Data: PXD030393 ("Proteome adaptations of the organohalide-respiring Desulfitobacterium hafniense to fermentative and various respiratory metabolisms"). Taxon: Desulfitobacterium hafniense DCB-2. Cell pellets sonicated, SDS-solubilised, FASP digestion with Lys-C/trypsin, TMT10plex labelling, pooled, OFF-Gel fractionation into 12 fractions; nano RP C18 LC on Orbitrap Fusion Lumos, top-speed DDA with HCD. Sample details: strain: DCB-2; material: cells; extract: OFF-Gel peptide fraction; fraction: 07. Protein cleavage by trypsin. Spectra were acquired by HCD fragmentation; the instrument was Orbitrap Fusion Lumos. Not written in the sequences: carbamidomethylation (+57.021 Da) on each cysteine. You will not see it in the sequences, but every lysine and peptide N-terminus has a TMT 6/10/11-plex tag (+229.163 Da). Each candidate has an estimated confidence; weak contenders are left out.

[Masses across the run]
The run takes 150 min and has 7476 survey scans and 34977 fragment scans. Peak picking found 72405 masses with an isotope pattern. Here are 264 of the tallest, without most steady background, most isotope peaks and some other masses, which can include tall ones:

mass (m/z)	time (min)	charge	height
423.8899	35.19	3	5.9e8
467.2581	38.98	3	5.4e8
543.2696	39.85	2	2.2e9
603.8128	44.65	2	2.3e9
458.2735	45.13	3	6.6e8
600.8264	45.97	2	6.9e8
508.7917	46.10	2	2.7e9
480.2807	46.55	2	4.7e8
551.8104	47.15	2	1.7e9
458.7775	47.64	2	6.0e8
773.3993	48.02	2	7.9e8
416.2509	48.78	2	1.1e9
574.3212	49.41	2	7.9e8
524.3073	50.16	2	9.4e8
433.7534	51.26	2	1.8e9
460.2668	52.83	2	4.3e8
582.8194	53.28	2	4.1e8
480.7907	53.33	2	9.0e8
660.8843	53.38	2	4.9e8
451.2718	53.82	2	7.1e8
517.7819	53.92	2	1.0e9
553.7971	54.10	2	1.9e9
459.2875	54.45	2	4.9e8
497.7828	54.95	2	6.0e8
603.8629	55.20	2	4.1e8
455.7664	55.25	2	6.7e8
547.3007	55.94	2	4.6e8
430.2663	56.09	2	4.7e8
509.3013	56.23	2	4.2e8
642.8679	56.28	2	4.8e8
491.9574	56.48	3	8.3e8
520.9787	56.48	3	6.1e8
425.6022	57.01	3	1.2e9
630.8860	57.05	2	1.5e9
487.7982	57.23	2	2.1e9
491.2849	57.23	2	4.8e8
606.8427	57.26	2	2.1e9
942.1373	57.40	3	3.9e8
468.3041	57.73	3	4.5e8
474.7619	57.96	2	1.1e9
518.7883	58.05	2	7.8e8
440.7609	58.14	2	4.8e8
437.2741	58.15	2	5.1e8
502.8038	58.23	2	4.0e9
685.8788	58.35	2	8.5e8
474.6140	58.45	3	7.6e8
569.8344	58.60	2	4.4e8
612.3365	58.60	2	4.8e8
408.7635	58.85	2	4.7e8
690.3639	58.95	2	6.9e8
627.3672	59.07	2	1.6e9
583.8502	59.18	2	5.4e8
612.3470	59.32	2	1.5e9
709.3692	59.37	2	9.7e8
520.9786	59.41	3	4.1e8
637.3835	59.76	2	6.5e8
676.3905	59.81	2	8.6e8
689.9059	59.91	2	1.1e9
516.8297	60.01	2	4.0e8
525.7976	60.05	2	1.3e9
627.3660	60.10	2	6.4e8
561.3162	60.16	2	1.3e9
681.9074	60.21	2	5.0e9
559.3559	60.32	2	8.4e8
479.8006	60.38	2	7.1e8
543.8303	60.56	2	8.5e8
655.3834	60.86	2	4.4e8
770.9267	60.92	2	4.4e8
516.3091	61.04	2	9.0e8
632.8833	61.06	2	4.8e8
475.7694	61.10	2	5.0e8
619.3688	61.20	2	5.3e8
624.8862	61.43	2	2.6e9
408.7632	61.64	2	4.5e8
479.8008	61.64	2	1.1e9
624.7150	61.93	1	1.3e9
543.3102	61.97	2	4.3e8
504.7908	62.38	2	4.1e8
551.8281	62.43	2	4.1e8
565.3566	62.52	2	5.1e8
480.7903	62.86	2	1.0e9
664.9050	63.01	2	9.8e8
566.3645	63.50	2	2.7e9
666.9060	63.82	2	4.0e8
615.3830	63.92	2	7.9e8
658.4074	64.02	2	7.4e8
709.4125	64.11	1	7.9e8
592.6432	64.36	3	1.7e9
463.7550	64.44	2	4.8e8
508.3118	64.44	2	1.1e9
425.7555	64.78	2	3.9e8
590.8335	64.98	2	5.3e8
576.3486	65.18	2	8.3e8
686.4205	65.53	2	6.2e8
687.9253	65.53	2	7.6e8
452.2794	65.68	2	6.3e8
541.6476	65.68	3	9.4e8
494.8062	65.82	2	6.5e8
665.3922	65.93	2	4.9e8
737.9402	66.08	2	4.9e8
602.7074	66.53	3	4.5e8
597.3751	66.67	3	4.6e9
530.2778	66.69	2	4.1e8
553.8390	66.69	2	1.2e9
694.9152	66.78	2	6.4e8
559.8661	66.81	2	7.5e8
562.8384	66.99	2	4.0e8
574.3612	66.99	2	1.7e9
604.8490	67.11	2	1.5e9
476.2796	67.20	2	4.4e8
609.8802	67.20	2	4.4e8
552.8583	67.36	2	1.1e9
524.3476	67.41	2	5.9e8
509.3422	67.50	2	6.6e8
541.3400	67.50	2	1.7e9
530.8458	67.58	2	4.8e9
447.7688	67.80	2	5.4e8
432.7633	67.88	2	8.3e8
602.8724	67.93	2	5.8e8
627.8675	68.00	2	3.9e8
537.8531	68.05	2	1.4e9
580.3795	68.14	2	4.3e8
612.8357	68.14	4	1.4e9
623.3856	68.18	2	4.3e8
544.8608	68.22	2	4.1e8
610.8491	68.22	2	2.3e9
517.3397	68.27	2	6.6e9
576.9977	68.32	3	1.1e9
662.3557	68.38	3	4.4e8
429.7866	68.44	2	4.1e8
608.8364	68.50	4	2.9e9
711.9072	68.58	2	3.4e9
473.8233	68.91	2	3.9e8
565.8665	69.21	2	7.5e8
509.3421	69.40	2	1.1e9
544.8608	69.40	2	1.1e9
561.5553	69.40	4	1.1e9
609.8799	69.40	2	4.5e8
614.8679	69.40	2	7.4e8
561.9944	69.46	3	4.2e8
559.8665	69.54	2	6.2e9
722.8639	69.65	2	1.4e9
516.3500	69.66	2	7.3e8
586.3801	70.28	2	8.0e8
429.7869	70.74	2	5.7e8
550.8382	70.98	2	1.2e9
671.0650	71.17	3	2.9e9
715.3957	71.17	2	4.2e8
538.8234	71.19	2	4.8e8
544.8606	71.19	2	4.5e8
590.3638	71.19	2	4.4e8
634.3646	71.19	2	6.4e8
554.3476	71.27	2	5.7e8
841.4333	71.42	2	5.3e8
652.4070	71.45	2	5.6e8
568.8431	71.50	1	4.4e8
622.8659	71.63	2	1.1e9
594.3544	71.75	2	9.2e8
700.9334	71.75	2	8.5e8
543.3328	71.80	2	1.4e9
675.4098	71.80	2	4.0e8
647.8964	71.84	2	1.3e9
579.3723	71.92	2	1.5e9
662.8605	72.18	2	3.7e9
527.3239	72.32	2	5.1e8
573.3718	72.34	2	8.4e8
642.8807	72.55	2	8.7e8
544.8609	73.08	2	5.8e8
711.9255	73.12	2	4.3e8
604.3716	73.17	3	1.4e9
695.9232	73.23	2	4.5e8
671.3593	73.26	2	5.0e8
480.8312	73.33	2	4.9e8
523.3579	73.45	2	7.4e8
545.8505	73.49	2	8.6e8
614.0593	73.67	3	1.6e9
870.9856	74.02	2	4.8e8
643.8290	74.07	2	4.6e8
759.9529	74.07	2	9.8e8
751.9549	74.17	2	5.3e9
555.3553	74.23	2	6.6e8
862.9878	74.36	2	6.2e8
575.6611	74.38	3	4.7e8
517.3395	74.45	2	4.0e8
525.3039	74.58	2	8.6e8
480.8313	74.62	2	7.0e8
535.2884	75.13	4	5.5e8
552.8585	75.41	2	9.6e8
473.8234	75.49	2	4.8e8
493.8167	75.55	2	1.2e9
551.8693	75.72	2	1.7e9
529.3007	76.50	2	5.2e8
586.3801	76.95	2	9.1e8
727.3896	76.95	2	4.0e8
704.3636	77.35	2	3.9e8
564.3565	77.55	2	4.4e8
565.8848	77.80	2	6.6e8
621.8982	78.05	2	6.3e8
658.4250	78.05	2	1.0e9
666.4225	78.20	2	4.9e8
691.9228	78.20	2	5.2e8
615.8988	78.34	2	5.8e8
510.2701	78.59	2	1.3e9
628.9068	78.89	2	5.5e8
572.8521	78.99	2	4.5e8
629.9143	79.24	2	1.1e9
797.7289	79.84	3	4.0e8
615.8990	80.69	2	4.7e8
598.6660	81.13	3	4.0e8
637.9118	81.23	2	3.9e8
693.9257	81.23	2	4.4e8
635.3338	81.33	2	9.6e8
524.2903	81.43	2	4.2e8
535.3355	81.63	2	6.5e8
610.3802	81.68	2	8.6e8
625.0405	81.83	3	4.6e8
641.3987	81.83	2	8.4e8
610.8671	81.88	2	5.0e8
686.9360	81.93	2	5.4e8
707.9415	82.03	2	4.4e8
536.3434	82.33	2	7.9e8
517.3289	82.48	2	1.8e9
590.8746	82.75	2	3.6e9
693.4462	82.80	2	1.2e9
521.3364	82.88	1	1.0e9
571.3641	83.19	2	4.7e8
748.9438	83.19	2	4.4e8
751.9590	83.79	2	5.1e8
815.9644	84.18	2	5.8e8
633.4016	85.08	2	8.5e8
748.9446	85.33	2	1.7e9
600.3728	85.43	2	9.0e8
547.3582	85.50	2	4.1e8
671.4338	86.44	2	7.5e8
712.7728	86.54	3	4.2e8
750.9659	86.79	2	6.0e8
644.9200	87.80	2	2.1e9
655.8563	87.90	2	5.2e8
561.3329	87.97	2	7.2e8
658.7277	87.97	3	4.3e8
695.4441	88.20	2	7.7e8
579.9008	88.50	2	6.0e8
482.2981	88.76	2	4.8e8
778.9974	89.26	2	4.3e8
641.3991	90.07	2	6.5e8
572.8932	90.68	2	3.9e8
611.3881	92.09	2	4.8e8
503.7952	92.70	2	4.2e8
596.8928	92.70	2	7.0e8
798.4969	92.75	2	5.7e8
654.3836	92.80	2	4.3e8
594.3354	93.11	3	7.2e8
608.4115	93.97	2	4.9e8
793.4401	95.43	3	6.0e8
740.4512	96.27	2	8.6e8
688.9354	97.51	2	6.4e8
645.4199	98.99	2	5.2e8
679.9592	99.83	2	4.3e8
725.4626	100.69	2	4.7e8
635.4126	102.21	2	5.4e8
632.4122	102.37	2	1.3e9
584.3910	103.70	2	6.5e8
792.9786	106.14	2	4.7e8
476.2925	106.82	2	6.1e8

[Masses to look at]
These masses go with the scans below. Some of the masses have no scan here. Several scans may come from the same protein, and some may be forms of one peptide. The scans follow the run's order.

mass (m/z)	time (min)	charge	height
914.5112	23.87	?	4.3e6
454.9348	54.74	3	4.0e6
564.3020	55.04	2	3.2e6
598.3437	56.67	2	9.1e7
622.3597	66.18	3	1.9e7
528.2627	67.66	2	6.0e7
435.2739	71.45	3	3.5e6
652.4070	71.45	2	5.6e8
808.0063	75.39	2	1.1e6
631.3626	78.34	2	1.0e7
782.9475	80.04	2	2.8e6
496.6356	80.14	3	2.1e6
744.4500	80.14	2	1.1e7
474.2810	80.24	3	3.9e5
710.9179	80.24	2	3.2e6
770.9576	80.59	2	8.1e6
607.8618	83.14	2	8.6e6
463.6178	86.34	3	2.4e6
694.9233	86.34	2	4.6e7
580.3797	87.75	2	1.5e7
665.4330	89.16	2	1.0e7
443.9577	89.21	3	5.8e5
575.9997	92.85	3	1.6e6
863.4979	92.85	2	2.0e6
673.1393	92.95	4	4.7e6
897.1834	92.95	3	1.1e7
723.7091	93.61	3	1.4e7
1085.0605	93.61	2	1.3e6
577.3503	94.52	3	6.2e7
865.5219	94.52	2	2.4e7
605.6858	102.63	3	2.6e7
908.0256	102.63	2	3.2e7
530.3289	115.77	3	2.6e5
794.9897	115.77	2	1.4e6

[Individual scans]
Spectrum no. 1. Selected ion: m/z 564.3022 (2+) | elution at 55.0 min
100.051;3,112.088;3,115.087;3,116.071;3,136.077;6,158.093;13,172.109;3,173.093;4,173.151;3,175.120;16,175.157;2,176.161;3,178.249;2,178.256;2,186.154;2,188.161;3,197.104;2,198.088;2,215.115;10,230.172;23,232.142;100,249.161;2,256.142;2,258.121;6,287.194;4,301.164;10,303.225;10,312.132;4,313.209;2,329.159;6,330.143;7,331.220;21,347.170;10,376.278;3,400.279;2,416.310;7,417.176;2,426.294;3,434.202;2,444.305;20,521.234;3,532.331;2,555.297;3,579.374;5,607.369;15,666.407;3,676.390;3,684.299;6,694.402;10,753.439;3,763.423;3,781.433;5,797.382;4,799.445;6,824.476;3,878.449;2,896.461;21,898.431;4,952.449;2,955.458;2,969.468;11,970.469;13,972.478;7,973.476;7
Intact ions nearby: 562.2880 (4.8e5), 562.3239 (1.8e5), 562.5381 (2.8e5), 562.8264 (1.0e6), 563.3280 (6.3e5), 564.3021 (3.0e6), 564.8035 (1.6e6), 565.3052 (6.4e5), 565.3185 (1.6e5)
Top hit: TIYSSN(deam)GR
Estimated probability: 0.99
Source protein: Metal dependent phosphohydrolase (Dhaf_3058, B8G020)
Ions assigned: {"112.088": "Imm-R-NH3", "136.077": "Imm-Y", "158.093": "y1-NH3", "175.120": "y1", "215.115": "y2-NH3", "230.172": "tag ion", "232.142": "y2", "303.225": "a1", "329.159": "y3-H2O", "330.143": "y3-NH3", "331.220": "b1", "347.170": "y3", "416.310": "a2", "417.176": "y4-NH3", "426.294": "b2-H2O", "434.202": "y4", "444.305": "b2", "521.234": "y5", "555.297": "prec-H2O++", "579.374": "a3", "607.369": "b3", "666.407": "a4", "676.390": "b4-H2O", "684.299": "y6", "694.402": "b4", "753.439": "a5", "763.423": "b5-H2O", "781.433": "b5", "797.382": "y7", "878.449": "b6-H2O", "896.461": "b6"}

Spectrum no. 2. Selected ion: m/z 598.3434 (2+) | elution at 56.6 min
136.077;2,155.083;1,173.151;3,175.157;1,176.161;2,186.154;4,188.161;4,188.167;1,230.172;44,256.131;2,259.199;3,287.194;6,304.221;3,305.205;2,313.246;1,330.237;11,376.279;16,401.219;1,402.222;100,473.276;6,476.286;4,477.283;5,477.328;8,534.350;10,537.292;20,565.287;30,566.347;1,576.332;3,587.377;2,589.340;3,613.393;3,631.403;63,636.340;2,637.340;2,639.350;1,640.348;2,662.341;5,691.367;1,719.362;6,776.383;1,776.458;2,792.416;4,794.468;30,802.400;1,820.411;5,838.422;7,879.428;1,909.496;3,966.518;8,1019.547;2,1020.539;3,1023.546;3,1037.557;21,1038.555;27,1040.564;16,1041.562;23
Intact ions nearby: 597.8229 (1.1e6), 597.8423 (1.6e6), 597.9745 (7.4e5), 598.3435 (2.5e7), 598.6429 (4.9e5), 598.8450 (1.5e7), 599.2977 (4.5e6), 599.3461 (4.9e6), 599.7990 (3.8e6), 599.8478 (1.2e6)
Top hit: GDYPGTK
Estimated probability: 0.99
Source protein: Electron-transferring-flavoprotein dehydrogenase (Dhaf_2774, B8FX79)
Ions assigned: {"136.077": "Imm-Y", "155.083": "int. PG", "230.172": "tag ion", "256.131": "int. PGT", "259.199": "a1", "287.194": "b1", "376.279": "y1", "402.222": "b2", "477.328": "y2", "534.350": "y3", "537.292": "a3", "565.287": "b3", "589.340": "prec-H2O++", "613.393": "y4-H2O", "631.403": "y4", "662.341": "b4", "691.367": "a5", "719.362": "b5", "776.458": "y5-H2O", "792.416": "a6", "794.468": "y5", "802.400": "b6-H2O", "820.411": "b6", "909.496": "y6"}

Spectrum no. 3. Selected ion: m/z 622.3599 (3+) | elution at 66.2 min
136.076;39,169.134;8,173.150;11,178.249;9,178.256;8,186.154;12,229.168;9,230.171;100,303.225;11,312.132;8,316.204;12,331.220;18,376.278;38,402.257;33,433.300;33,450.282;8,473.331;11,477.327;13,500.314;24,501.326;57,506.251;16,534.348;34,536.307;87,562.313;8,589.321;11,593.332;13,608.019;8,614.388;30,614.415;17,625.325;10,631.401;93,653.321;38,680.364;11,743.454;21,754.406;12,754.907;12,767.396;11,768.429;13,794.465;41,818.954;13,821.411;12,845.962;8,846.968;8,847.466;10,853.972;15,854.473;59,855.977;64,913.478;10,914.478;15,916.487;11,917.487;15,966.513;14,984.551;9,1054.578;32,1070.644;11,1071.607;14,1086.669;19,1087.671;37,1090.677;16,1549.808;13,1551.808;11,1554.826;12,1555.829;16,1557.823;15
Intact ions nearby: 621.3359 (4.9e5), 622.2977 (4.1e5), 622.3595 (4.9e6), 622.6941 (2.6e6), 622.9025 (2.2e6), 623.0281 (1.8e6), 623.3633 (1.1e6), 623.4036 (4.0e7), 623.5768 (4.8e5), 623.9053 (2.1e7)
Against scan 2, this peptide measures about 669.39 Da heavier. Recurring here: scan 2's y1, y2, y3, y4 and y5. Shifted by that mass: that scan's b2 to 1071.607 (b8 here).
Top hit: TAVIERGDYPGTK
Estimated probability: 0.99
Source protein: Electron-transferring-flavoprotein dehydrogenase (Dhaf_2774, B8FX79)
Ions assigned: {"136.076": "Imm-Y", "230.171": "tag ion", "303.225": "a1", "316.204": "y4++", "331.220": "b1", "376.278": "y1", "402.257": "b2", "450.282": "b6++", "473.331": "a3", "477.327": "y2", "501.326": "b3", "534.348": "y3", "536.307": "b8++", "614.415": "b4", "631.401": "y4", "743.454": "b5", "794.465": "y5", "966.513": "y7", "1054.578": "b8-NH3", "1071.607": "b8"}

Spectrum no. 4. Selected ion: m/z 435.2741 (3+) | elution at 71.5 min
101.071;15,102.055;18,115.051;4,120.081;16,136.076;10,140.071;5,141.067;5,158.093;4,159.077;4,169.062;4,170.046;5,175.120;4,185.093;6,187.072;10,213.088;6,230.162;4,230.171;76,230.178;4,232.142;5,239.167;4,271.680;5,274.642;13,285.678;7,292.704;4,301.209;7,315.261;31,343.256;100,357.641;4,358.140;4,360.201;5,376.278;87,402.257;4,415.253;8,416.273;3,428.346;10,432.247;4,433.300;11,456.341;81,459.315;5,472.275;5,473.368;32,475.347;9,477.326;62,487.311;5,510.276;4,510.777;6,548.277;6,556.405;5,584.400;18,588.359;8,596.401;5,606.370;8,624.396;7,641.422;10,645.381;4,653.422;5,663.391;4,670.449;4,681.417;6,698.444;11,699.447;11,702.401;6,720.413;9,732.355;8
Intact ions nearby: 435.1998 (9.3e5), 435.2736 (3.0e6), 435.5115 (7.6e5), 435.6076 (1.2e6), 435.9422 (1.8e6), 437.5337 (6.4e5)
Top hit: LLQGGETK
Estimated probability: 0.99
Source protein: Electron-transferring-flavoprotein dehydrogenase (Dhaf_2774, B8FX79)
Ions assigned: {"101.071": "Imm-Q", "102.055": "Imm-E", "115.051": "int. GG", "159.077": "int. GE-CO", "169.062": "int. GE-H2O", "187.072": "int. GE", "230.162": "y2-H2O++", "230.171": "tag ion", "239.167": "y2++", "315.261": "a1", "343.256": "b1", "376.278": "y1", "428.346": "a2", "456.341": "b2", "459.315": "y2-H2O", "472.275": "y7-H2O++", "477.326": "y2", "556.405": "a3", "584.400": "b3", "588.359": "y3-H2O", "606.370": "y3", "624.396": "b4-NH3", "641.422": "b4", "645.381": "y4-H2O", "663.391": "y4", "670.449": "a5", "681.417": "b5-NH3", "698.444": "b5", "702.401": "y5-H2O", "720.413": "y5"}

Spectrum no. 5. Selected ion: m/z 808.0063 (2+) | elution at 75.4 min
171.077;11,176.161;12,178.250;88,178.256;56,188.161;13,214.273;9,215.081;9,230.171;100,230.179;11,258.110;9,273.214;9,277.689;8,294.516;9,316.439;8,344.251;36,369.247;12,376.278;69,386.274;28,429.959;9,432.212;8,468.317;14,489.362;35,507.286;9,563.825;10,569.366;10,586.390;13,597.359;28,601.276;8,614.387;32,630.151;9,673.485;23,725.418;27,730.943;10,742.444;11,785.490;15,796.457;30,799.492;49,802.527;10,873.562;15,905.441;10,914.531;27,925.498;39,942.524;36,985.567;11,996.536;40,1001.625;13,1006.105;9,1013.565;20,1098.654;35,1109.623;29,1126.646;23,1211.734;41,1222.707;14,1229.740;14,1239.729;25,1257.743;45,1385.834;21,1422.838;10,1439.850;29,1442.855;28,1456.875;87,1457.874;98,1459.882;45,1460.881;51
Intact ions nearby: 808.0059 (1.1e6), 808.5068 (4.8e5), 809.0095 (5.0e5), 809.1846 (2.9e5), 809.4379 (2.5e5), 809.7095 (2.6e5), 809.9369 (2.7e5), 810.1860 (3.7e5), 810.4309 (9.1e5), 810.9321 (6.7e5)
Top hit: RVEQAEALLK
Estimated probability: 0.99
Source protein: ExsB family protein (Dhaf_1385, B8G2C3)
Ions assigned: {"230.171": "tag ion", "258.110": "int. EQ", "376.278": "y1", "386.274": "b1", "468.317": "b2-NH3", "489.362": "y2", "507.286": "b7++", "563.825": "b8++", "586.390": "a3", "597.359": "b3-NH3", "614.387": "b3", "673.485": "y4", "725.418": "b4-NH3", "742.444": "b4", "796.457": "b5-NH3", "799.492": "prec-NH3++", "802.527": "y5", "873.562": "y6", "914.531": "a6", "925.498": "b6-NH3", "942.524": "b6", "985.567": "a7", "996.536": "b7-NH3", "1001.625": "y7", "1013.565": "b7", "1098.654": "a8", "1109.623": "b8-NH3", "1126.646": "b8", "1211.734": "y9-H2O", "1222.707": "b9-NH3", "1229.740": "y9", "1239.729": "b9"}

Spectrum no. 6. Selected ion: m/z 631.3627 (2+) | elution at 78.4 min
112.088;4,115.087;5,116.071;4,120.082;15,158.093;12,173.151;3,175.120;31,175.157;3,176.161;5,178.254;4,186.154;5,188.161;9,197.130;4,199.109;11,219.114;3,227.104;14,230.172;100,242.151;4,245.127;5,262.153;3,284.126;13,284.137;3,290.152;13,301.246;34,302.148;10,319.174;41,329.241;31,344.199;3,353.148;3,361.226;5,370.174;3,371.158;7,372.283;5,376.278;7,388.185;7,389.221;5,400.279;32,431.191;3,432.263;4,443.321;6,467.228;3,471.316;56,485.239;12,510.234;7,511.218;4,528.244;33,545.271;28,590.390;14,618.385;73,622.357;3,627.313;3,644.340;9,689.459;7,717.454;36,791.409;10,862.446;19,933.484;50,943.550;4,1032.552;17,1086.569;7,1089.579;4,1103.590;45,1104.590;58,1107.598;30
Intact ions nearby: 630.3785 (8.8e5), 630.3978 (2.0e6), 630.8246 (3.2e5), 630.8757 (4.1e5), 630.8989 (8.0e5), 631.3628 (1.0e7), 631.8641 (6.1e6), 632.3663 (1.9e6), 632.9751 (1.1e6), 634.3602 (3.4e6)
Top hit: VAAFVPEGSR
Estimated probability: 0.99
Source protein: SAM-dependent methyltransferase (Dhaf_4215, B8FTY0)
Ions assigned: {"112.088": "Imm-R-NH3", "120.082": "Imm-F", "158.093": "y1-NH3", "175.120": "y1", "197.130": "int. VP", "199.109": "int. PE-CO", "219.114": "int. AF", "227.104": "int. PE", "230.172": "tag ion", "245.127": "y2-NH3", "262.153": "y2", "284.126": "int. PEG", "290.152": "int. AAF", "301.246": "a1", "302.148": "y3-NH3", "319.174": "y3", "329.241": "b1", "344.199": "int. FVP", "371.158": "int. PEGS", "372.283": "a2", "389.221": "int. AAFV", "400.279": "b2", "431.191": "y4-NH3", "443.321": "a3", "471.316": "b3", "528.244": "y5-NH3", "545.271": "y5", "590.390": "a4", "618.385": "b4", "622.357": "prec-H2O++", "627.313": "y6-NH3", "644.340": "y6", "689.459": "a5", "717.454": "b5", "791.409": "y7", "862.446": "y8", "933.484": "y9", "943.550": "b7"}

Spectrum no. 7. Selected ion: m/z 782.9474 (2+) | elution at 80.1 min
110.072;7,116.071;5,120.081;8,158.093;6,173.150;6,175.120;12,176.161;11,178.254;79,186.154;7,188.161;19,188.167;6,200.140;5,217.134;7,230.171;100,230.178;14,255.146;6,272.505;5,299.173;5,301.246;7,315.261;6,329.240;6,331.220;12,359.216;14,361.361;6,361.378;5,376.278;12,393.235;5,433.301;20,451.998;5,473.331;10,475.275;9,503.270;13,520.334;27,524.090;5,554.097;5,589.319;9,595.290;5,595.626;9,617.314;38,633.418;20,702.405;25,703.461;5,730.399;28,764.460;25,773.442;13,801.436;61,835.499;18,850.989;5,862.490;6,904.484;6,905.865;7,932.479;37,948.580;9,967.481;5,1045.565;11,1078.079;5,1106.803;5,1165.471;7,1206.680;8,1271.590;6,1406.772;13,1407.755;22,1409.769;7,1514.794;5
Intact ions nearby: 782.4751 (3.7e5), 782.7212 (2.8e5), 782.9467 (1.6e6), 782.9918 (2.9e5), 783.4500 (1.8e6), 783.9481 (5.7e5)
Top hit: EGSNLAMISGK
Estimated probability: 0.99
Source protein: Electron-transferring-flavoprotein dehydrogenase (Dhaf_2774, B8FX79)
Ions assigned: {"230.171": "tag ion", "299.173": "int. NLA", "331.220": "a1", "359.216": "b1", "376.278": "y1", "433.301": "y2", "475.275": "a3", "503.270": "b3", "520.334": "y3", "589.319": "a4", "617.314": "b4", "633.418": "y4", "702.405": "a5", "730.399": "b5", "764.460": "y5", "773.442": "a6", "801.436": "b6", "835.499": "y6", "904.484": "a7", "932.479": "b7", "948.580": "y7", "1045.565": "b8", "1206.680": "y10"}

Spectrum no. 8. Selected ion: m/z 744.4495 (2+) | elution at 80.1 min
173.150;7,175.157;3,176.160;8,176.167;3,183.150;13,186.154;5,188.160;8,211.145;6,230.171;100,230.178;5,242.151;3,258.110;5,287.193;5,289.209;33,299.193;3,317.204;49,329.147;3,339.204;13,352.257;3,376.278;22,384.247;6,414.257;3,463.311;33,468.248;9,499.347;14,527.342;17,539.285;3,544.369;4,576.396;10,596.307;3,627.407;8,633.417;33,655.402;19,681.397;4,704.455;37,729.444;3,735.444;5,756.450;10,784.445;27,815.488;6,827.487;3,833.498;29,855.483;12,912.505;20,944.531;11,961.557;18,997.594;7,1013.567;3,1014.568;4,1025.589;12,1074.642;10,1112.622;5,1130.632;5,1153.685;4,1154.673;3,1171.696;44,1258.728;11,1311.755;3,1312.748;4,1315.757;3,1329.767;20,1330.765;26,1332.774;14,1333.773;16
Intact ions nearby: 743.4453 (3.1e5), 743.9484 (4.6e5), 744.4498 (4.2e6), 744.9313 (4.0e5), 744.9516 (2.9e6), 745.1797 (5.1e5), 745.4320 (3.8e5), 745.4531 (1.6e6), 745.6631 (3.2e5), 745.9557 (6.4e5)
Top hit: SPLQEAGLSK
Estimated probability: 0.99
Source protein: ExsB family protein (Dhaf_1385, B8G2C3)
Ions assigned: {"183.150": "int. PL-CO", "211.145": "int. PL", "230.171": "tag ion", "242.151": "int. LQ", "258.110": "int. QE", "289.209": "a1", "317.204": "b1", "329.147": "int. QEA", "339.204": "int. PLQ", "376.278": "y1", "414.257": "b2", "463.311": "y2", "468.248": "int. PLQE", "499.347": "a3", "527.342": "b3", "539.285": "int. PLQEA", "576.396": "y3", "596.307": "int. PLQEAG", "627.407": "a4", "633.417": "y4", "655.402": "b4", "704.455": "y5", "735.444": "prec-H2O++", "756.450": "a5", "784.445": "b5", "815.488": "y6-H2O", "827.487": "a6", "833.498": "y6", "855.483": "b6", "912.505": "b7", "944.531": "y7-NH3", "961.557": "y7", "997.594": "a8", "1025.589": "b8", "1074.642": "y8", "1112.622": "b9", "1153.685": "y9-H2O", "1154.673": "y9-NH3", "1171.696": "y9"}

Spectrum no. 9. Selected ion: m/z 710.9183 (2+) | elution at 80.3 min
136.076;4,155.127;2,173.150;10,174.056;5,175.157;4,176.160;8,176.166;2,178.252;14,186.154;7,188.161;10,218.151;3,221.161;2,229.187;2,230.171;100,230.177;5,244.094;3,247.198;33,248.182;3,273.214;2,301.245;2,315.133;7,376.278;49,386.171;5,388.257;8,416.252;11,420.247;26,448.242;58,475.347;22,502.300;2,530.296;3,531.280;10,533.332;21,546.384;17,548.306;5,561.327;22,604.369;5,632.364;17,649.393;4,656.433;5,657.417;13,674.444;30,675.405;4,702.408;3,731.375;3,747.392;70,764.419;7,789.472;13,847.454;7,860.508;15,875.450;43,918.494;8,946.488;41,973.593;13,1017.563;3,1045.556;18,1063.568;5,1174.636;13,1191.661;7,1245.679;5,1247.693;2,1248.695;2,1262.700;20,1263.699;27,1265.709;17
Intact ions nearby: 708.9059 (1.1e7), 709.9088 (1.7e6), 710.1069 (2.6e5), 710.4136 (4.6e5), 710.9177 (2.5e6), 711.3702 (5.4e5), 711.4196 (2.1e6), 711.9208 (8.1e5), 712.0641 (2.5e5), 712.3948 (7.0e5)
Top hit: W(diox)LADQAVK
Estimated probability: 0.90
Source protein: Electron-transferring-flavoprotein dehydrogenase (Dhaf_2774, B8FX79)
Ions assigned: {"230.171": "tag ion", "244.094": "int. DQ", "315.133": "int. ADQ", "376.278": "y1", "386.171": "int. ADQA", "420.247": "a1", "448.242": "b1", "475.347": "y2", "533.332": "a2", "546.384": "y3", "561.327": "b2", "604.369": "a3", "632.364": "b3", "656.433": "y4-H2O", "657.417": "y4-NH3", "674.444": "y4", "702.408": "prec-NH3++", "747.392": "b4", "789.472": "y5", "847.454": "a5", "860.508": "y6", "875.450": "b5", "918.494": "a6", "946.488": "b6", "973.593": "y7", "1017.563": "a7", "1045.556": "b7"}

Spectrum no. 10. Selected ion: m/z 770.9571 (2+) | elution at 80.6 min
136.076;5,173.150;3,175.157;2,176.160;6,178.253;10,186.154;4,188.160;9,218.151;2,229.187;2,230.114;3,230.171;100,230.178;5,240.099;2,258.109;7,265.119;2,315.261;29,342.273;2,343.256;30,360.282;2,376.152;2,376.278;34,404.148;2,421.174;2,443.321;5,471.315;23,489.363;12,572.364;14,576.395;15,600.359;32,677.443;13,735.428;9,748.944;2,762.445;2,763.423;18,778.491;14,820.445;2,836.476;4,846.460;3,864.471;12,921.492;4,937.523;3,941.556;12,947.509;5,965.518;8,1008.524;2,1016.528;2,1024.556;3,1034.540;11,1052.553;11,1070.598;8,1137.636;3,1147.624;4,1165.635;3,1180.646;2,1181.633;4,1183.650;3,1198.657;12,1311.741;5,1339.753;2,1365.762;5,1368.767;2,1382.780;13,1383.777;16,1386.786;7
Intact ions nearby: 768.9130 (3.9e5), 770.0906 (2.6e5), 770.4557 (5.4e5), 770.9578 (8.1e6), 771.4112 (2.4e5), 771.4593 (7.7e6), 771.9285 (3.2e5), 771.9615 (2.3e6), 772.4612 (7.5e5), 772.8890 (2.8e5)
Top hit: IQEYTTSIK
Estimated probability: 0.99
Source protein: SAM-dependent methyltransferase (Dhaf_4215, B8FTY0)
Ions assigned: {"136.076": "Imm-Y", "230.114": "int. QE-CO", "230.171": "tag ion", "240.099": "int. QE-H2O", "258.109": "int. QE", "265.119": "int. YT", "315.261": "a1", "343.256": "b1", "376.278": "y1", "421.174": "int. QEY", "443.321": "a2", "471.315": "b2", "489.363": "y2", "572.364": "a3", "576.395": "y3", "600.359": "b3", "677.443": "y4", "735.428": "a4", "762.445": "prec-NH3++", "763.423": "b4", "778.491": "y5", "836.476": "a5", "846.460": "b5-H2O", "864.471": "b5", "937.523": "a6", "941.556": "y6", "947.509": "b6-H2O", "965.518": "b6", "1024.556": "a7", "1034.540": "b7-H2O", "1052.553": "b7", "1070.598": "y7", "1137.636": "a8", "1147.624": "b8-H2O", "1165.635": "b8", "1180.646": "y8-H2O", "1181.633": "y8-NH3", "1198.657": "y8"}

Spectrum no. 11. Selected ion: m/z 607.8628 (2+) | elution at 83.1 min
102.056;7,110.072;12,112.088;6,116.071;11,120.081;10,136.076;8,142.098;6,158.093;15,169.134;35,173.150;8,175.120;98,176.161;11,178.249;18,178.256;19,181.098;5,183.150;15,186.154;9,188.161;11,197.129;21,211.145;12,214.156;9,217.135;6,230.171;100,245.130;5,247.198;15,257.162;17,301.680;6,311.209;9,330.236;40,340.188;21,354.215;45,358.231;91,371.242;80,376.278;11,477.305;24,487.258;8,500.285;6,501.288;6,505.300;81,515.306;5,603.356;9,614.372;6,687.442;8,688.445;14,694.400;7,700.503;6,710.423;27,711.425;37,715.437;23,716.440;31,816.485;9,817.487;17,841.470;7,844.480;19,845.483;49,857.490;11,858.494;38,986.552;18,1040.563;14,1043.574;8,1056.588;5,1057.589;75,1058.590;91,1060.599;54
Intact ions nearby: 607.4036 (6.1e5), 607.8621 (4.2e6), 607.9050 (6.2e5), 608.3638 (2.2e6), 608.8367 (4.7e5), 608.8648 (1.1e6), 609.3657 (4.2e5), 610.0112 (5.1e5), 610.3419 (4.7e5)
Top hit: QFPLEPVR
Estimated probability: 0.99
Source protein: Metal dependent phosphohydrolase (Dhaf_3058, B8G020)
Ions assigned: {"102.056": "Imm-E", "112.088": "Imm-R-NH3", "120.081": "Imm-F", "158.093": "y1-NH3", "175.120": "y1", "230.171": "tag ion", "257.162": "y2-NH3", "330.236": "a1", "340.188": "int. PLE", "354.215": "y3-NH3", "358.231": "b1", "371.242": "y3", "477.305": "a2", "487.258": "int. FPLE", "500.285": "y4", "505.300": "b2", "687.442": "a4", "710.423": "y6", "715.437": "b4", "816.485": "a5", "844.480": "b5", "857.490": "y7"}

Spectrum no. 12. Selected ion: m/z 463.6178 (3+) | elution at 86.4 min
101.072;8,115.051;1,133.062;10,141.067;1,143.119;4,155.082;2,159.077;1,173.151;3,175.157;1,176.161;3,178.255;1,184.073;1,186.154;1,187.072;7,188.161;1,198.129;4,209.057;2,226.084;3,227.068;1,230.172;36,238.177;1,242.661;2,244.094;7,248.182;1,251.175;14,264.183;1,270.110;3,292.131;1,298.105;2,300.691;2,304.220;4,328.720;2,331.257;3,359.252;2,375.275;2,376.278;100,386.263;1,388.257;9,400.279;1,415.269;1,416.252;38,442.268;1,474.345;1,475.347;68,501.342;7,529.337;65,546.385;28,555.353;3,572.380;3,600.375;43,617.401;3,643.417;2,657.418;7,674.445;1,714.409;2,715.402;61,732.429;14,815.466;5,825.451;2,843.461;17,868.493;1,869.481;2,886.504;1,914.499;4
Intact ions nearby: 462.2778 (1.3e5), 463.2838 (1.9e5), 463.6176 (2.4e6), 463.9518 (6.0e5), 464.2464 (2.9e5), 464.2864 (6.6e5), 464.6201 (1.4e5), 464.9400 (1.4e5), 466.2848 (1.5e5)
Relative to scan 9, this peptide measures about 31.99 Da lighter. The peaks in common include scan 9's y1, y2, y3 and y4. Moved by the same mass: that scan's b1 to 416.252, b2 to 529.337, b3 to 600.375, b4 to 715.402, b5 to 843.461.
Top hit: WLADQAVK
Estimated probability: 0.99
Source protein: Electron-transferring-flavoprotein dehydrogenase (Dhaf_2774, B8FX79)
Ions assigned: {"101.072": "Imm-Q", "159.077": "int. AD-CO", "187.072": "int. AD", "230.172": "tag ion", "238.177": "y2++", "244.094": "int. DQ", "359.252": "y1-NH3", "376.278": "y1", "388.257": "a1", "416.252": "b1", "475.347": "y2", "501.342": "a2", "529.337": "b2", "546.385": "y3", "572.380": "a3", "600.375": "b3", "657.418": "y4-NH3", "674.445": "y4", "715.402": "b4", "815.466": "a5", "825.451": "b5-H2O", "843.461": "b5", "886.504": "a6", "914.499": "b6"}

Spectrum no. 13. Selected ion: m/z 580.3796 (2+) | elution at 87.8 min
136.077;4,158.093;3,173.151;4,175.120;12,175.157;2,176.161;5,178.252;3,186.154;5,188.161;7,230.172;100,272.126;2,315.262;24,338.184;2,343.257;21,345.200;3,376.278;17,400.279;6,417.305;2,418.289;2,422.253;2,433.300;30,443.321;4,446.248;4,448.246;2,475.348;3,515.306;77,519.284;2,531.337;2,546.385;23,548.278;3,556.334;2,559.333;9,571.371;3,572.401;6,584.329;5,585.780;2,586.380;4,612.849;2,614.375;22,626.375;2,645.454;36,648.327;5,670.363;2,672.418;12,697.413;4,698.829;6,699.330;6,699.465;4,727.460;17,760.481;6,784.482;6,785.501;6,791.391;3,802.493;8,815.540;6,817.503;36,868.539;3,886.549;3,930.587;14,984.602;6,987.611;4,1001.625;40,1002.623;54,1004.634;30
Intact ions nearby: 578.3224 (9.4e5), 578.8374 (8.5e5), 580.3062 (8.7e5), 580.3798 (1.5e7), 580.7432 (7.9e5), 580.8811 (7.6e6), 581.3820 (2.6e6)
Top hit: IGDVLGK
Estimated probability: 0.99
Source protein: Metal dependent phosphohydrolase (Dhaf_3058, B8G020)
Ions assigned: {"230.172": "tag ion", "272.126": "int. GDV", "315.262": "a1", "343.257": "b1", "376.278": "y1", "400.279": "b2", "433.300": "y2", "515.306": "b3", "546.385": "y3", "571.371": "prec-H2O++", "586.380": "a4", "614.375": "b4", "645.454": "y4", "699.465": "a5", "727.460": "b5", "760.481": "y5", "784.482": "b6", "817.503": "y6"}

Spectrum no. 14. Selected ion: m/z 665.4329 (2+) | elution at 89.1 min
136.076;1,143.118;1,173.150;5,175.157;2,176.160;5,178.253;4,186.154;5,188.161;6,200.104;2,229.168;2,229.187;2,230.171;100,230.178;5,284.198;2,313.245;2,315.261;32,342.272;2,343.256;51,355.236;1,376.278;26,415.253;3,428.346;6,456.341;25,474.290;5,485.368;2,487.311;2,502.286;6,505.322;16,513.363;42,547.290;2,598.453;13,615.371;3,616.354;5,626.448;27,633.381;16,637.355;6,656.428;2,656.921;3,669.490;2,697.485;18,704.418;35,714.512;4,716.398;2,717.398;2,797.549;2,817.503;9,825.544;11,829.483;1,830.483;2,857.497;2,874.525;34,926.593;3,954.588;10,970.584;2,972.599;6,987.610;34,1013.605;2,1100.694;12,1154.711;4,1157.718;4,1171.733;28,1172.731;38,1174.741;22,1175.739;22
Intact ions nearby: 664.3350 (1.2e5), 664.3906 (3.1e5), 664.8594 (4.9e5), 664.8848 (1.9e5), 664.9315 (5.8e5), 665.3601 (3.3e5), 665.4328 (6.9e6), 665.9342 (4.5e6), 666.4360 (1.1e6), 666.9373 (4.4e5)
Top hit: LLGIAQEK
Estimated probability: 0.99
Source protein: ExsB family protein (Dhaf_1385, B8G2C3)
Ions assigned: {"200.104": "int. AQ", "230.171": "tag ion", "284.198": "int. LGI", "315.261": "a1", "343.256": "b1", "355.236": "int. LGIA", "376.278": "y1", "428.346": "a2", "456.341": "b2", "485.368": "a3", "487.311": "y2-H2O", "505.322": "y2", "513.363": "b3", "598.453": "a4", "615.371": "y3-H2O", "616.354": "y3-NH3", "626.448": "b4", "633.381": "y3", "656.428": "prec-H2O++", "656.921": "prec-NH3++", "669.490": "a5", "697.485": "b5", "704.418": "y4", "797.549": "a6", "817.503": "y5", "825.544": "b6", "857.497": "y6-NH3", "874.525": "y6", "926.593": "a7", "954.588": "b7", "970.584": "y7-NH3", "987.610": "y7"}

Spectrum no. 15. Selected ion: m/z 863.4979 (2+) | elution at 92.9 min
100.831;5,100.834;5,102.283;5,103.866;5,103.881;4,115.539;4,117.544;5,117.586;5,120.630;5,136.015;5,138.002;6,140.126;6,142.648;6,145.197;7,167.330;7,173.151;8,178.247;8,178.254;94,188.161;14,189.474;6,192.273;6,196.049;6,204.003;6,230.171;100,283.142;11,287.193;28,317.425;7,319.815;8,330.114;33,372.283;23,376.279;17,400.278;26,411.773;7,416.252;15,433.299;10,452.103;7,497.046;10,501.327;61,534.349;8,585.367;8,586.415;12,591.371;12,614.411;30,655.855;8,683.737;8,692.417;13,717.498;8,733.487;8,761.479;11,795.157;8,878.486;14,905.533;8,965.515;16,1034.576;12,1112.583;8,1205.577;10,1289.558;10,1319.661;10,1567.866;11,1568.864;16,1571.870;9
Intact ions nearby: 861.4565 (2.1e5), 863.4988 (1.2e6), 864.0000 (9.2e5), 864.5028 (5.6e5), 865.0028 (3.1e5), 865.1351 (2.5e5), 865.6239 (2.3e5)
Top hit: GLTIFSGETGTGK
Estimated probability: 0.99
Source protein: DNA repair protein RecN (Dhaf_3483, B8FQ40)
Ions assigned: {"230.171": "tag ion", "287.193": "b1", "372.283": "a2", "376.279": "y1", "400.278": "b2", "433.299": "y2", "501.327": "b3", "534.349": "y3", "586.415": "a4", "591.371": "y4", "614.411": "b4", "692.417": "y5", "733.487": "a5", "761.479": "b5", "878.486": "y7", "905.533": "b7", "965.515": "y8", "1034.576": "b8", "1112.583": "y9"}

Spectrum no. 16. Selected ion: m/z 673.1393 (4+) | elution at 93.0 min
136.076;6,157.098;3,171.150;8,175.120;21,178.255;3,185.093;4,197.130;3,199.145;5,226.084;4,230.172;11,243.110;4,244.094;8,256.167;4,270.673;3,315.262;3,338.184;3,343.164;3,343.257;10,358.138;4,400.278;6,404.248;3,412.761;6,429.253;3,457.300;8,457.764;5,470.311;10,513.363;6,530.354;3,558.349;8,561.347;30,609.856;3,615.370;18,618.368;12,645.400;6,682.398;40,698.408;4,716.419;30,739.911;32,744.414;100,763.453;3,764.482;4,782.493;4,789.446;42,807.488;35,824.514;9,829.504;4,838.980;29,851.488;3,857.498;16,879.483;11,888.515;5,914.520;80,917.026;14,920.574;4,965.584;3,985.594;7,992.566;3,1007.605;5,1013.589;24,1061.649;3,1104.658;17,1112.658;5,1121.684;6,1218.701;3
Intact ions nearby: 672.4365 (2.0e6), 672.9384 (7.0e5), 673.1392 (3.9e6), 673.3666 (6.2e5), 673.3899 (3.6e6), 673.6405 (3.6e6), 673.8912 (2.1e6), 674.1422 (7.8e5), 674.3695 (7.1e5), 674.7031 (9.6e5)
Top hit: LNTGEIGVVVDQNPSIPTRPVVR
Estimated probability: 0.99
Source protein: Metal dependent phosphohydrolase (Dhaf_3058, B8G020)
Ions assigned: {"157.098": "int. GV", "171.150": "int. VV-CO", "175.120": "y1", "185.093": "int. PS", "197.130": "int. PV", "199.145": "int. VV", "230.172": "tag ion", "243.110": "int. QN", "244.094": "int. DQ", "256.167": "int. GVV", "315.262": "a1", "343.164": "int. VDQ", "343.257": "b1", "358.138": "int. DQN", "404.248": "y7-NH3++", "412.761": "y7++", "457.300": "b2", "470.311": "y4", "530.354": "a3", "558.349": "b3", "561.347": "y10++", "609.856": "y11-NH3++", "615.370": "b4", "618.368": "y11++", "682.398": "y12++", "716.419": "a5", "739.911": "y13++", "744.414": "b5", "789.446": "y14++", "807.488": "y7-NH3", "824.514": "y7", "829.504": "a6", "838.980": "y15++", "857.498": "b6", "888.515": "y16++", "914.520": "b7", "917.026": "y17++", "920.574": "y8-NH3", "985.594": "a8", "1007.605": "y9-NH3", "1013.589": "b8", "1104.658": "y10-NH3", "1112.658": "b9", "1121.684": "y10", "1218.701": "y11-NH3"}

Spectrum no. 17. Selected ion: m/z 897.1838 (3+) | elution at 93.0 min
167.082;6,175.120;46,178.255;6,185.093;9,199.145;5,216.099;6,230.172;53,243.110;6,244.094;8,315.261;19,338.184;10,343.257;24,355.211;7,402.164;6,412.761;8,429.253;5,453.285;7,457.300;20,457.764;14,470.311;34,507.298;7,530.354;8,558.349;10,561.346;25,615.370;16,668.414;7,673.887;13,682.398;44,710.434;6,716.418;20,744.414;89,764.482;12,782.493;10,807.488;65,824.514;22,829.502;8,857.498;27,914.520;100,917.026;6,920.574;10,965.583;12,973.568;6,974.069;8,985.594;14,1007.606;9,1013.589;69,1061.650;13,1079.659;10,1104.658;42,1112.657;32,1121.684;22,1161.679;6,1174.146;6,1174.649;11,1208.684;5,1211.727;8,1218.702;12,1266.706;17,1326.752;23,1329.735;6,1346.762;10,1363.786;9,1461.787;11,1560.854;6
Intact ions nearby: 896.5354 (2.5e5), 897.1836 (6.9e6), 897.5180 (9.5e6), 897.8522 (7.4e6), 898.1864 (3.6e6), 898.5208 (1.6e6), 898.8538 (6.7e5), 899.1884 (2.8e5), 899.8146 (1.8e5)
The same neutral mass as scan 16, at another charge and at about the same time. Recurring here: scan 16's y1, y4, y7, y7++, y10, y10++, y12++ and y17++.
Top hit: LNTGEIGVVVDQNPSIPTRPVVR
Estimated probability: 0.99
Source protein: Metal dependent phosphohydrolase (Dhaf_3058, B8G020)
Ions assigned: {"167.082": "int. PS-H2O", "175.120": "y1", "185.093": "int. PS", "199.145": "int. VV", "216.099": "int. NT", "230.172": "tag ion", "243.110": "int. QN", "244.094": "int. DQ", "315.261": "a1", "343.257": "b1", "355.211": "int. PTR", "402.164": "int. NTGE", "412.761": "y7++", "453.285": "y4-NH3", "457.300": "b2", "470.311": "y4", "530.354": "a3", "558.349": "b3", "561.346": "y10++", "615.370": "b4", "673.887": "y12-NH3++", "682.398": "y12++", "710.434": "y6-NH3", "716.418": "a5", "744.414": "b5", "807.488": "y7-NH3", "824.514": "y7", "829.502": "a6", "857.498": "b6", "914.520": "b7", "917.026": "y17++", "920.574": "y8-NH3", "973.568": "y18++", "974.069": "y18++ iso1", "985.594": "a8", "1007.606": "y9-NH3", "1013.589": "b8", "1104.658": "y10-NH3", "1112.657": "b9", "1121.684": "y10", "1174.146": "y22++", "1174.649": "y22++ iso1", "1208.684": "b21++", "1211.727": "b10", "1218.702": "y11-NH3", "1326.752": "b11", "1346.762": "y12-NH3", "1363.786": "y12", "1461.787": "y13-NH3", "1560.854": "y14-NH3"}

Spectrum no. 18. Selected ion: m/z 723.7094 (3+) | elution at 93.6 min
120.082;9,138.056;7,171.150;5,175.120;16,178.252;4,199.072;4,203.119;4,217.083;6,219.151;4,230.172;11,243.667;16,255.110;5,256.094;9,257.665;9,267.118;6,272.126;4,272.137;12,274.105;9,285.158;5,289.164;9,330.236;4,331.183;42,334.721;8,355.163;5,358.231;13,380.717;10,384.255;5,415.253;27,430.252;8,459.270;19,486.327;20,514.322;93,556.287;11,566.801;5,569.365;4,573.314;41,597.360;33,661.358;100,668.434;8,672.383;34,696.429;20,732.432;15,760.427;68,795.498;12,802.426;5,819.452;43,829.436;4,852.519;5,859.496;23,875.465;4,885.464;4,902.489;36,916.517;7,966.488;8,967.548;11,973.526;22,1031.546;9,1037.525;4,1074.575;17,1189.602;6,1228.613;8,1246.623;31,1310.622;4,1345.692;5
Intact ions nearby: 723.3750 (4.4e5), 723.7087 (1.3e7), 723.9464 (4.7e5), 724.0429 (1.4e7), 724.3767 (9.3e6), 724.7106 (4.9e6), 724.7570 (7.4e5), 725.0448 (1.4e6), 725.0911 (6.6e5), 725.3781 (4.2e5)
Top hit: QGVM(ox)VVGDTAM(ox)FVNGLNR
Estimated probability: 0.99
Source protein: Electron-transferring-flavoprotein dehydrogenase (Dhaf_2774, B8FX79)
Ions assigned: {"120.082": "Imm-F", "175.120": "y1", "199.072": "int. DT-H2O", "217.083": "int. DT", "230.172": "tag ion", "256.094": "int. GDT-H2O", "272.126": "int. VGD", "272.137": "y2-NH3", "274.105": "int. GDT", "285.158": "int. NGL", "289.164": "y2", "330.236": "a1", "358.231": "b1", "415.253": "b2", "459.270": "y4", "486.327": "a3", "514.322": "b3", "556.287": "y5-NH3", "573.314": "y5", "597.360": "b4-CH4SO", "661.358": "b4", "672.383": "y6", "696.429": "b5-CH4SO", "732.432": "a5", "760.427": "b5", "795.498": "b6-CH4SO", "802.426": "y7-NH3", "819.452": "y7", "852.519": "b7-CH4SO", "859.496": "b6", "902.489": "y8-CH4SO", "916.517": "b7", "966.488": "y8", "967.548": "b8-CH4SO", "973.526": "y9-CH4SO", "1031.546": "b8", "1037.525": "y9", "1074.575": "y10-CH4SO", "1189.602": "y11-CH4SO", "1246.623": "y12-CH4SO", "1310.622": "y12", "1345.692": "y13-CH4SO"}

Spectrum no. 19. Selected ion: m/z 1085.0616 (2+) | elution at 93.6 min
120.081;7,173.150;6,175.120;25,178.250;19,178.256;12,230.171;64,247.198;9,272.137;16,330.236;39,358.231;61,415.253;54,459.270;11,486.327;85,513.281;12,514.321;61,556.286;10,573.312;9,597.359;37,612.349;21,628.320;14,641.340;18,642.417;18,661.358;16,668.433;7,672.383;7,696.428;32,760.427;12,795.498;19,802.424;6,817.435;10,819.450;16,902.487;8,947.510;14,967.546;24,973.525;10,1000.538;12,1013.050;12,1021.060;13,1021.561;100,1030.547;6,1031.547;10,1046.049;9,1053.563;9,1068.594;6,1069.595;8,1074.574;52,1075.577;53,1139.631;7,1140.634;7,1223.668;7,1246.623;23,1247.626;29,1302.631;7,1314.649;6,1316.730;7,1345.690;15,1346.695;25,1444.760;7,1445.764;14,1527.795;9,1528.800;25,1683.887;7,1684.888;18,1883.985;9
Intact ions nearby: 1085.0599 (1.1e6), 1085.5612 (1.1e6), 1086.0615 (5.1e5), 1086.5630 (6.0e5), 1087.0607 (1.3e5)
Same neutral mass as scan 18, at another charge and at about the same time. The peaks in common include scan 18's b4, b5, b8, y1, y4, y5, y6 and y7.
Top hit: QGVM(ox)VVGDTAM(ox)FVNGLNR
Estimated probability: 0.99
Source protein: Electron-transferring-flavoprotein dehydrogenase (Dhaf_2774, B8FX79)
Ions assigned: {"120.081": "Imm-F", "175.120": "y1", "230.171": "tag ion", "272.137": "y2-NH3", "330.236": "a1", "358.231": "b1", "415.253": "b2", "459.270": "y4", "486.327": "a3", "514.321": "b3", "556.286": "y5-NH3", "573.312": "y5", "597.359": "b4-CH4SO", "661.358": "b4", "672.383": "y6", "696.428": "b5-CH4SO", "760.427": "b5", "795.498": "b6-CH4SO", "802.424": "y7-NH3", "819.450": "y7", "902.487": "y8-CH4SO", "967.546": "b8-CH4SO", "973.525": "y9-CH4SO", "1031.547": "b8", "1068.594": "b9-CH4SO", "1069.595": "b9-CH4SO iso1", "1074.574": "y10-CH4SO", "1075.577": "y10-CH4SO iso1", "1139.631": "b10-CH4SO", "1140.634": "b10-CH4SO iso1", "1246.623": "y12-CH4SO", "1247.626": "y12-CH4SO iso1", "1345.690": "y13-CH4SO", "1346.695": "y13-CH4SO iso1", "1444.760": "y14-CH4SO"}

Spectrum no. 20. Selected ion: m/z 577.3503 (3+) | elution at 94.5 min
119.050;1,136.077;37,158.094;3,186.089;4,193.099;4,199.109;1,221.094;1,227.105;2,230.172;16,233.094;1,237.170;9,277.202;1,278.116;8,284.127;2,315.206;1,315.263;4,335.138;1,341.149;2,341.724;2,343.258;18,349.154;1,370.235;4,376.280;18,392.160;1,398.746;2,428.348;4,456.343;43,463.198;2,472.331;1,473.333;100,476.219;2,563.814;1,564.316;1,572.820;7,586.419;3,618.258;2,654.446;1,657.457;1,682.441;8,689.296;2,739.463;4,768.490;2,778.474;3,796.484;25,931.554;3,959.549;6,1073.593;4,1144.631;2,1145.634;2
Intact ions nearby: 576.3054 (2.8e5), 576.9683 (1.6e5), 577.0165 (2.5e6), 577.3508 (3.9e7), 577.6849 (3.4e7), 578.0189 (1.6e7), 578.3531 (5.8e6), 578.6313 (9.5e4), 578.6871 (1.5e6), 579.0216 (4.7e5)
Top hit: LIPEGGYNAIPK
Estimated probability: 0.99
Source protein: Electron-transferring-flavoprotein dehydrogenase (Dhaf_2774, B8FX79)
Ions assigned: {"136.077": "Imm-Y", "158.094": "int. NA-CO", "186.089": "int. NA", "193.099": "int. GY-CO", "199.109": "int. PE-CO", "221.094": "int. GY", "227.105": "int. PE", "230.172": "tag ion", "237.170": "y2++", "278.116": "int. YN", "284.127": "int. PEG", "315.263": "a1", "335.138": "int. GYN", "341.149": "int. PEGG", "343.258": "b1", "349.154": "int. YNA", "376.280": "y1", "392.160": "int. GGYN", "428.348": "a2", "456.343": "b2", "473.333": "y2", "586.419": "y3", "618.258": "int. PEGGYN", "654.446": "a4", "657.457": "y4", "682.441": "b4", "739.463": "b5", "768.490": "a6", "778.474": "b6-H2O", "796.484": "b6", "931.554": "a7", "959.549": "b7", "1073.593": "b8", "1144.631": "b9", "1145.634": "b9 iso1"}

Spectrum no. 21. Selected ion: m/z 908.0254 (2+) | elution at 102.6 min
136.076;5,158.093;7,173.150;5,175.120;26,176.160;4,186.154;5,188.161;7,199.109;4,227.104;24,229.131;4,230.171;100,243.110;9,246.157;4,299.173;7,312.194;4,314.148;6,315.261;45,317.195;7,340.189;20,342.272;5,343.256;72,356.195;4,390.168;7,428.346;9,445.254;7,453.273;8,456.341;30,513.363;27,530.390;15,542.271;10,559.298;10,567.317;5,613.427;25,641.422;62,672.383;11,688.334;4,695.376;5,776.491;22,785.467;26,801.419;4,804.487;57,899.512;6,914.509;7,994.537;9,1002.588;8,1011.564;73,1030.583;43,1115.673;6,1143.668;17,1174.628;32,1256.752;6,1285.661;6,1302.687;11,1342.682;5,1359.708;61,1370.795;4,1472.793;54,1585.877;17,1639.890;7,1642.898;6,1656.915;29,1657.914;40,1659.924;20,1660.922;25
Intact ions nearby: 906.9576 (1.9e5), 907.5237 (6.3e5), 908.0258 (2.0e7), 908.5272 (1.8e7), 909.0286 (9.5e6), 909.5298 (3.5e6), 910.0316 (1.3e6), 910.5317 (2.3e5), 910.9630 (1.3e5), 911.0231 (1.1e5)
Top hit: LLGQYPEILNQAAR
Estimated probability: 0.99
Source protein: Electron-transferring-flavoprotein dehydrogenase (Dhaf_2774, B8FX79)
Ions assigned: {"136.076": "Imm-Y", "158.093": "y1-NH3", "175.120": "y1", "199.109": "int. PE-CO", "227.104": "int. PE", "229.131": "y2-NH3", "230.171": "tag ion", "243.110": "int. NQ", "246.157": "y2", "299.173": "int. LGQ", "314.148": "int. NQA", "315.261": "a1", "317.195": "y3", "340.189": "int. PEI", "343.256": "b1", "356.195": "int. LNQ", "390.168": "int. YPE", "428.346": "a2", "445.254": "y4", "453.273": "int. PEIL", "456.341": "b2", "513.363": "b3", "542.271": "y5-NH3", "559.298": "y5", "567.317": "int. PEILN", "613.427": "a4", "641.422": "b4", "672.383": "y6", "695.376": "int. PEILNQ", "776.491": "a5", "785.467": "y7", "804.487": "b5", "899.512": "prec-NH3++", "914.509": "y8", "994.537": "y9-NH3", "1002.588": "a7", "1011.564": "y9", "1030.583": "b7", "1115.673": "a8", "1143.668": "b8", "1174.628": "y10", "1256.752": "b9", "1285.661": "y11-NH3", "1302.687": "y11", "1342.682": "y12-NH3", "1359.708": "y12", "1370.795": "b10", "1472.793": "y13"}

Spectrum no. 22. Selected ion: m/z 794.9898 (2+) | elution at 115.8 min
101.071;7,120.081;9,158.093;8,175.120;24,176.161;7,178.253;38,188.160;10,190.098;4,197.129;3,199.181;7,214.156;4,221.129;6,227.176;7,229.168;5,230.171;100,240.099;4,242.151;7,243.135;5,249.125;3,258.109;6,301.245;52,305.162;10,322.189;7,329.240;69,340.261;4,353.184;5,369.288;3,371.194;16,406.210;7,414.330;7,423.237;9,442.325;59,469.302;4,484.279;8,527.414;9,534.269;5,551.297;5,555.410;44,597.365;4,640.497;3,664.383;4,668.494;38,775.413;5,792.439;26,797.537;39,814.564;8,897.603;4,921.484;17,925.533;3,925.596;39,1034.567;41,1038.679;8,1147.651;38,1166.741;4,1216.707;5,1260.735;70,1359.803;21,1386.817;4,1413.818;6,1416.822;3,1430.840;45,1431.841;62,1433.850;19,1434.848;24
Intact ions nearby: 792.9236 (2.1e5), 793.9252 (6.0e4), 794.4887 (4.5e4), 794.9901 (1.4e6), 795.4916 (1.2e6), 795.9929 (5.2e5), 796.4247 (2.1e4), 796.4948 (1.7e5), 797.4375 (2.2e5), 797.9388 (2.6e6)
Top hit: VLILEQIQTFR
Estimated probability: 0.99
Source protein: SAM-dependent methyltransferase (Dhaf_4215, B8FTY0)
Ions assigned: {"101.071": "Imm-Q", "120.081": "Imm-F", "158.093": "y1-NH3", "175.120": "y1", "199.181": "int. LI-CO", "214.156": "int. QI-CO", "221.129": "int. TF-CO", "227.176": "int. LI", "230.171": "tag ion", "240.099": "int. EQ-H2O", "242.151": "int. QI", "243.135": "int. LE", "249.125": "int. TF", "258.109": "int. EQ", "301.245": "a1", "305.162": "y2-NH3", "322.189": "y2", "329.240": "b1", "340.261": "int. LIL", "353.184": "int. LEQ-H2O", "371.194": "int. LEQ", "406.210": "y3-NH3", "414.330": "a2", "423.237": "y3", "442.325": "b2", "469.302": "int. LILE", "484.279": "int. ILEQ", "527.414": "a3", "534.269": "y4-NH3", "551.297": "y4", "555.410": "b3", "640.497": "a4", "664.383": "y5", "668.494": "b4", "775.413": "y6-NH3", "792.439": "y6", "797.537": "b5", "897.603": "a6", "921.484": "y7", "925.596": "b6", "1034.567": "y8", "1038.679": "b7", "1147.651": "y9", "1166.741": "b8", "1260.735": "y10"}

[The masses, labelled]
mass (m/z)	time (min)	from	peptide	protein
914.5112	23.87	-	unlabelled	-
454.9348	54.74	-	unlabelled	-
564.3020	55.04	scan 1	TIYSSN(deam)GR	Metal dependent phosphohydrolase (B8G020)
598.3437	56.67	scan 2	GDYPGTK	Electron-transferring-flavoprotein dehydrogenase (B8FX79)
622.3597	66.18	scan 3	TAVIERGDYPGTK	Electron-transferring-flavoprotein dehydrogenase (B8FX79)
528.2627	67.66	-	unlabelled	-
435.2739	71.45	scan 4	LLQGGETK	Electron-transferring-flavoprotein dehydrogenase (B8FX79)
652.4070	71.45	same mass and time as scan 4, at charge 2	LLQGGETK	Electron-transferring-flavoprotein dehydrogenase (B8FX79)
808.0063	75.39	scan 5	RVEQAEALLK	ExsB family protein (B8G2C3)
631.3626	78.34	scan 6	VAAFVPEGSR	SAM-dependent methyltransferase (B8FTY0)
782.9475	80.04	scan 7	EGSNLAMISGK	Electron-transferring-flavoprotein dehydrogenase (B8FX79)
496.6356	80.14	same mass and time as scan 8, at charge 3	SPLQEAGLSK	ExsB family protein (B8G2C3)
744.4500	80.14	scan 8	SPLQEAGLSK	ExsB family protein (B8G2C3)
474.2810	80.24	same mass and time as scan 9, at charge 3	W(diox)LADQAVK	Electron-transferring-flavoprotein dehydrogenase (B8FX79)
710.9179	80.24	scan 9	W(diox)LADQAVK	Electron-transferring-flavoprotein dehydrogenase (B8FX79)
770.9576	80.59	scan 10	IQEYTTSIK	SAM-dependent methyltransferase (B8FTY0)
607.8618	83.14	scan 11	QFPLEPVR	Metal dependent phosphohydrolase (B8G020)
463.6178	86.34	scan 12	WLADQAVK	Electron-transferring-flavoprotein dehydrogenase (B8FX79)
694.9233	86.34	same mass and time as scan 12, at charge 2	WLADQAVK	Electron-transferring-flavoprotein dehydrogenase (B8FX79)
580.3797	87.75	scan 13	IGDVLGK	Metal dependent phosphohydrolase (B8G020)
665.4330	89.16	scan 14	LLGIAQEK	ExsB family protein (B8G2C3)
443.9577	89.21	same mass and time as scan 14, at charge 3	LLGIAQEK	ExsB family protein (B8G2C3)
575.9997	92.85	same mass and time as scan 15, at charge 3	GLTIFSGETGTGK	DNA repair protein RecN (B8FQ40)
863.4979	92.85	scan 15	GLTIFSGETGTGK	DNA repair protein RecN (B8FQ40)
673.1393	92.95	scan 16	LNTGEIGVVVDQNPSIPTRPVVR	Metal dependent phosphohydrolase (B8G020)
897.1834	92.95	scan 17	LNTGEIGVVVDQNPSIPTRPVVR	Metal dependent phosphohydrolase (B8G020)
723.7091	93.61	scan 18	QGVM(ox)VVGDTAM(ox)FVNGLNR	Electron-transferring-flavoprotein dehydrogenase (B8FX79)
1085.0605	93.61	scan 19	QGVM(ox)VVGDTAM(ox)FVNGLNR	Electron-transferring-flavoprotein dehydrogenase (B8FX79)
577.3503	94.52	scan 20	LIPEGGYNAIPK	Electron-transferring-flavoprotein dehydrogenase (B8FX79)
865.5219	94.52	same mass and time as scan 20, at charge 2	LIPEGGYNAIPK	Electron-transferring-flavoprotein dehydrogenase (B8FX79)
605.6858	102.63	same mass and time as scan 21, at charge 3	LLGQYPEILNQAAR	Electron-transferring-flavoprotein dehydrogenase (B8FX79)
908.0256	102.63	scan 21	LLGQYPEILNQAAR	Electron-transferring-flavoprotein dehydrogenase (B8FX79)
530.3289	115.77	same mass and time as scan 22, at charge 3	VLILEQIQTFR	SAM-dependent methyltransferase (B8FTY0)
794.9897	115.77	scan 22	VLILEQIQTFR	SAM-dependent methyltransferase (B8FTY0)

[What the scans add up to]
- Scans 1, 11, 13, 16 and 17: 4 peptides of Metal dependent phosphohydrolase (Dhaf_3058, B8G020). These scans cover residues 11-25, 276-283 and 300-322 of its 352 residues.
- Scans 2, 3, 4, 7, 9, 12, 18, 19, 20 and 21: 8 peptides of Electron-transferring-flavoprotein dehydrogenase (Dhaf_2774, B8FX79). These scans cover residues 29-41, 111-118, 267-274, 280-291, 295-323 and 375-388 of its 430 residues.
- Scans 5, 8 and 14: 3 peptides of ExsB family protein (Dhaf_1385, B8G2C3). These scans cover residues 104-111, 142-151 and 191-200 of its 267 residues.
- Scans 6, 10 and 22: 3 peptides of SAM-dependent methyltransferase (Dhaf_4215, B8FTY0). These scans cover residues 14-23, 216-226 and 244-252 of its 265 residues.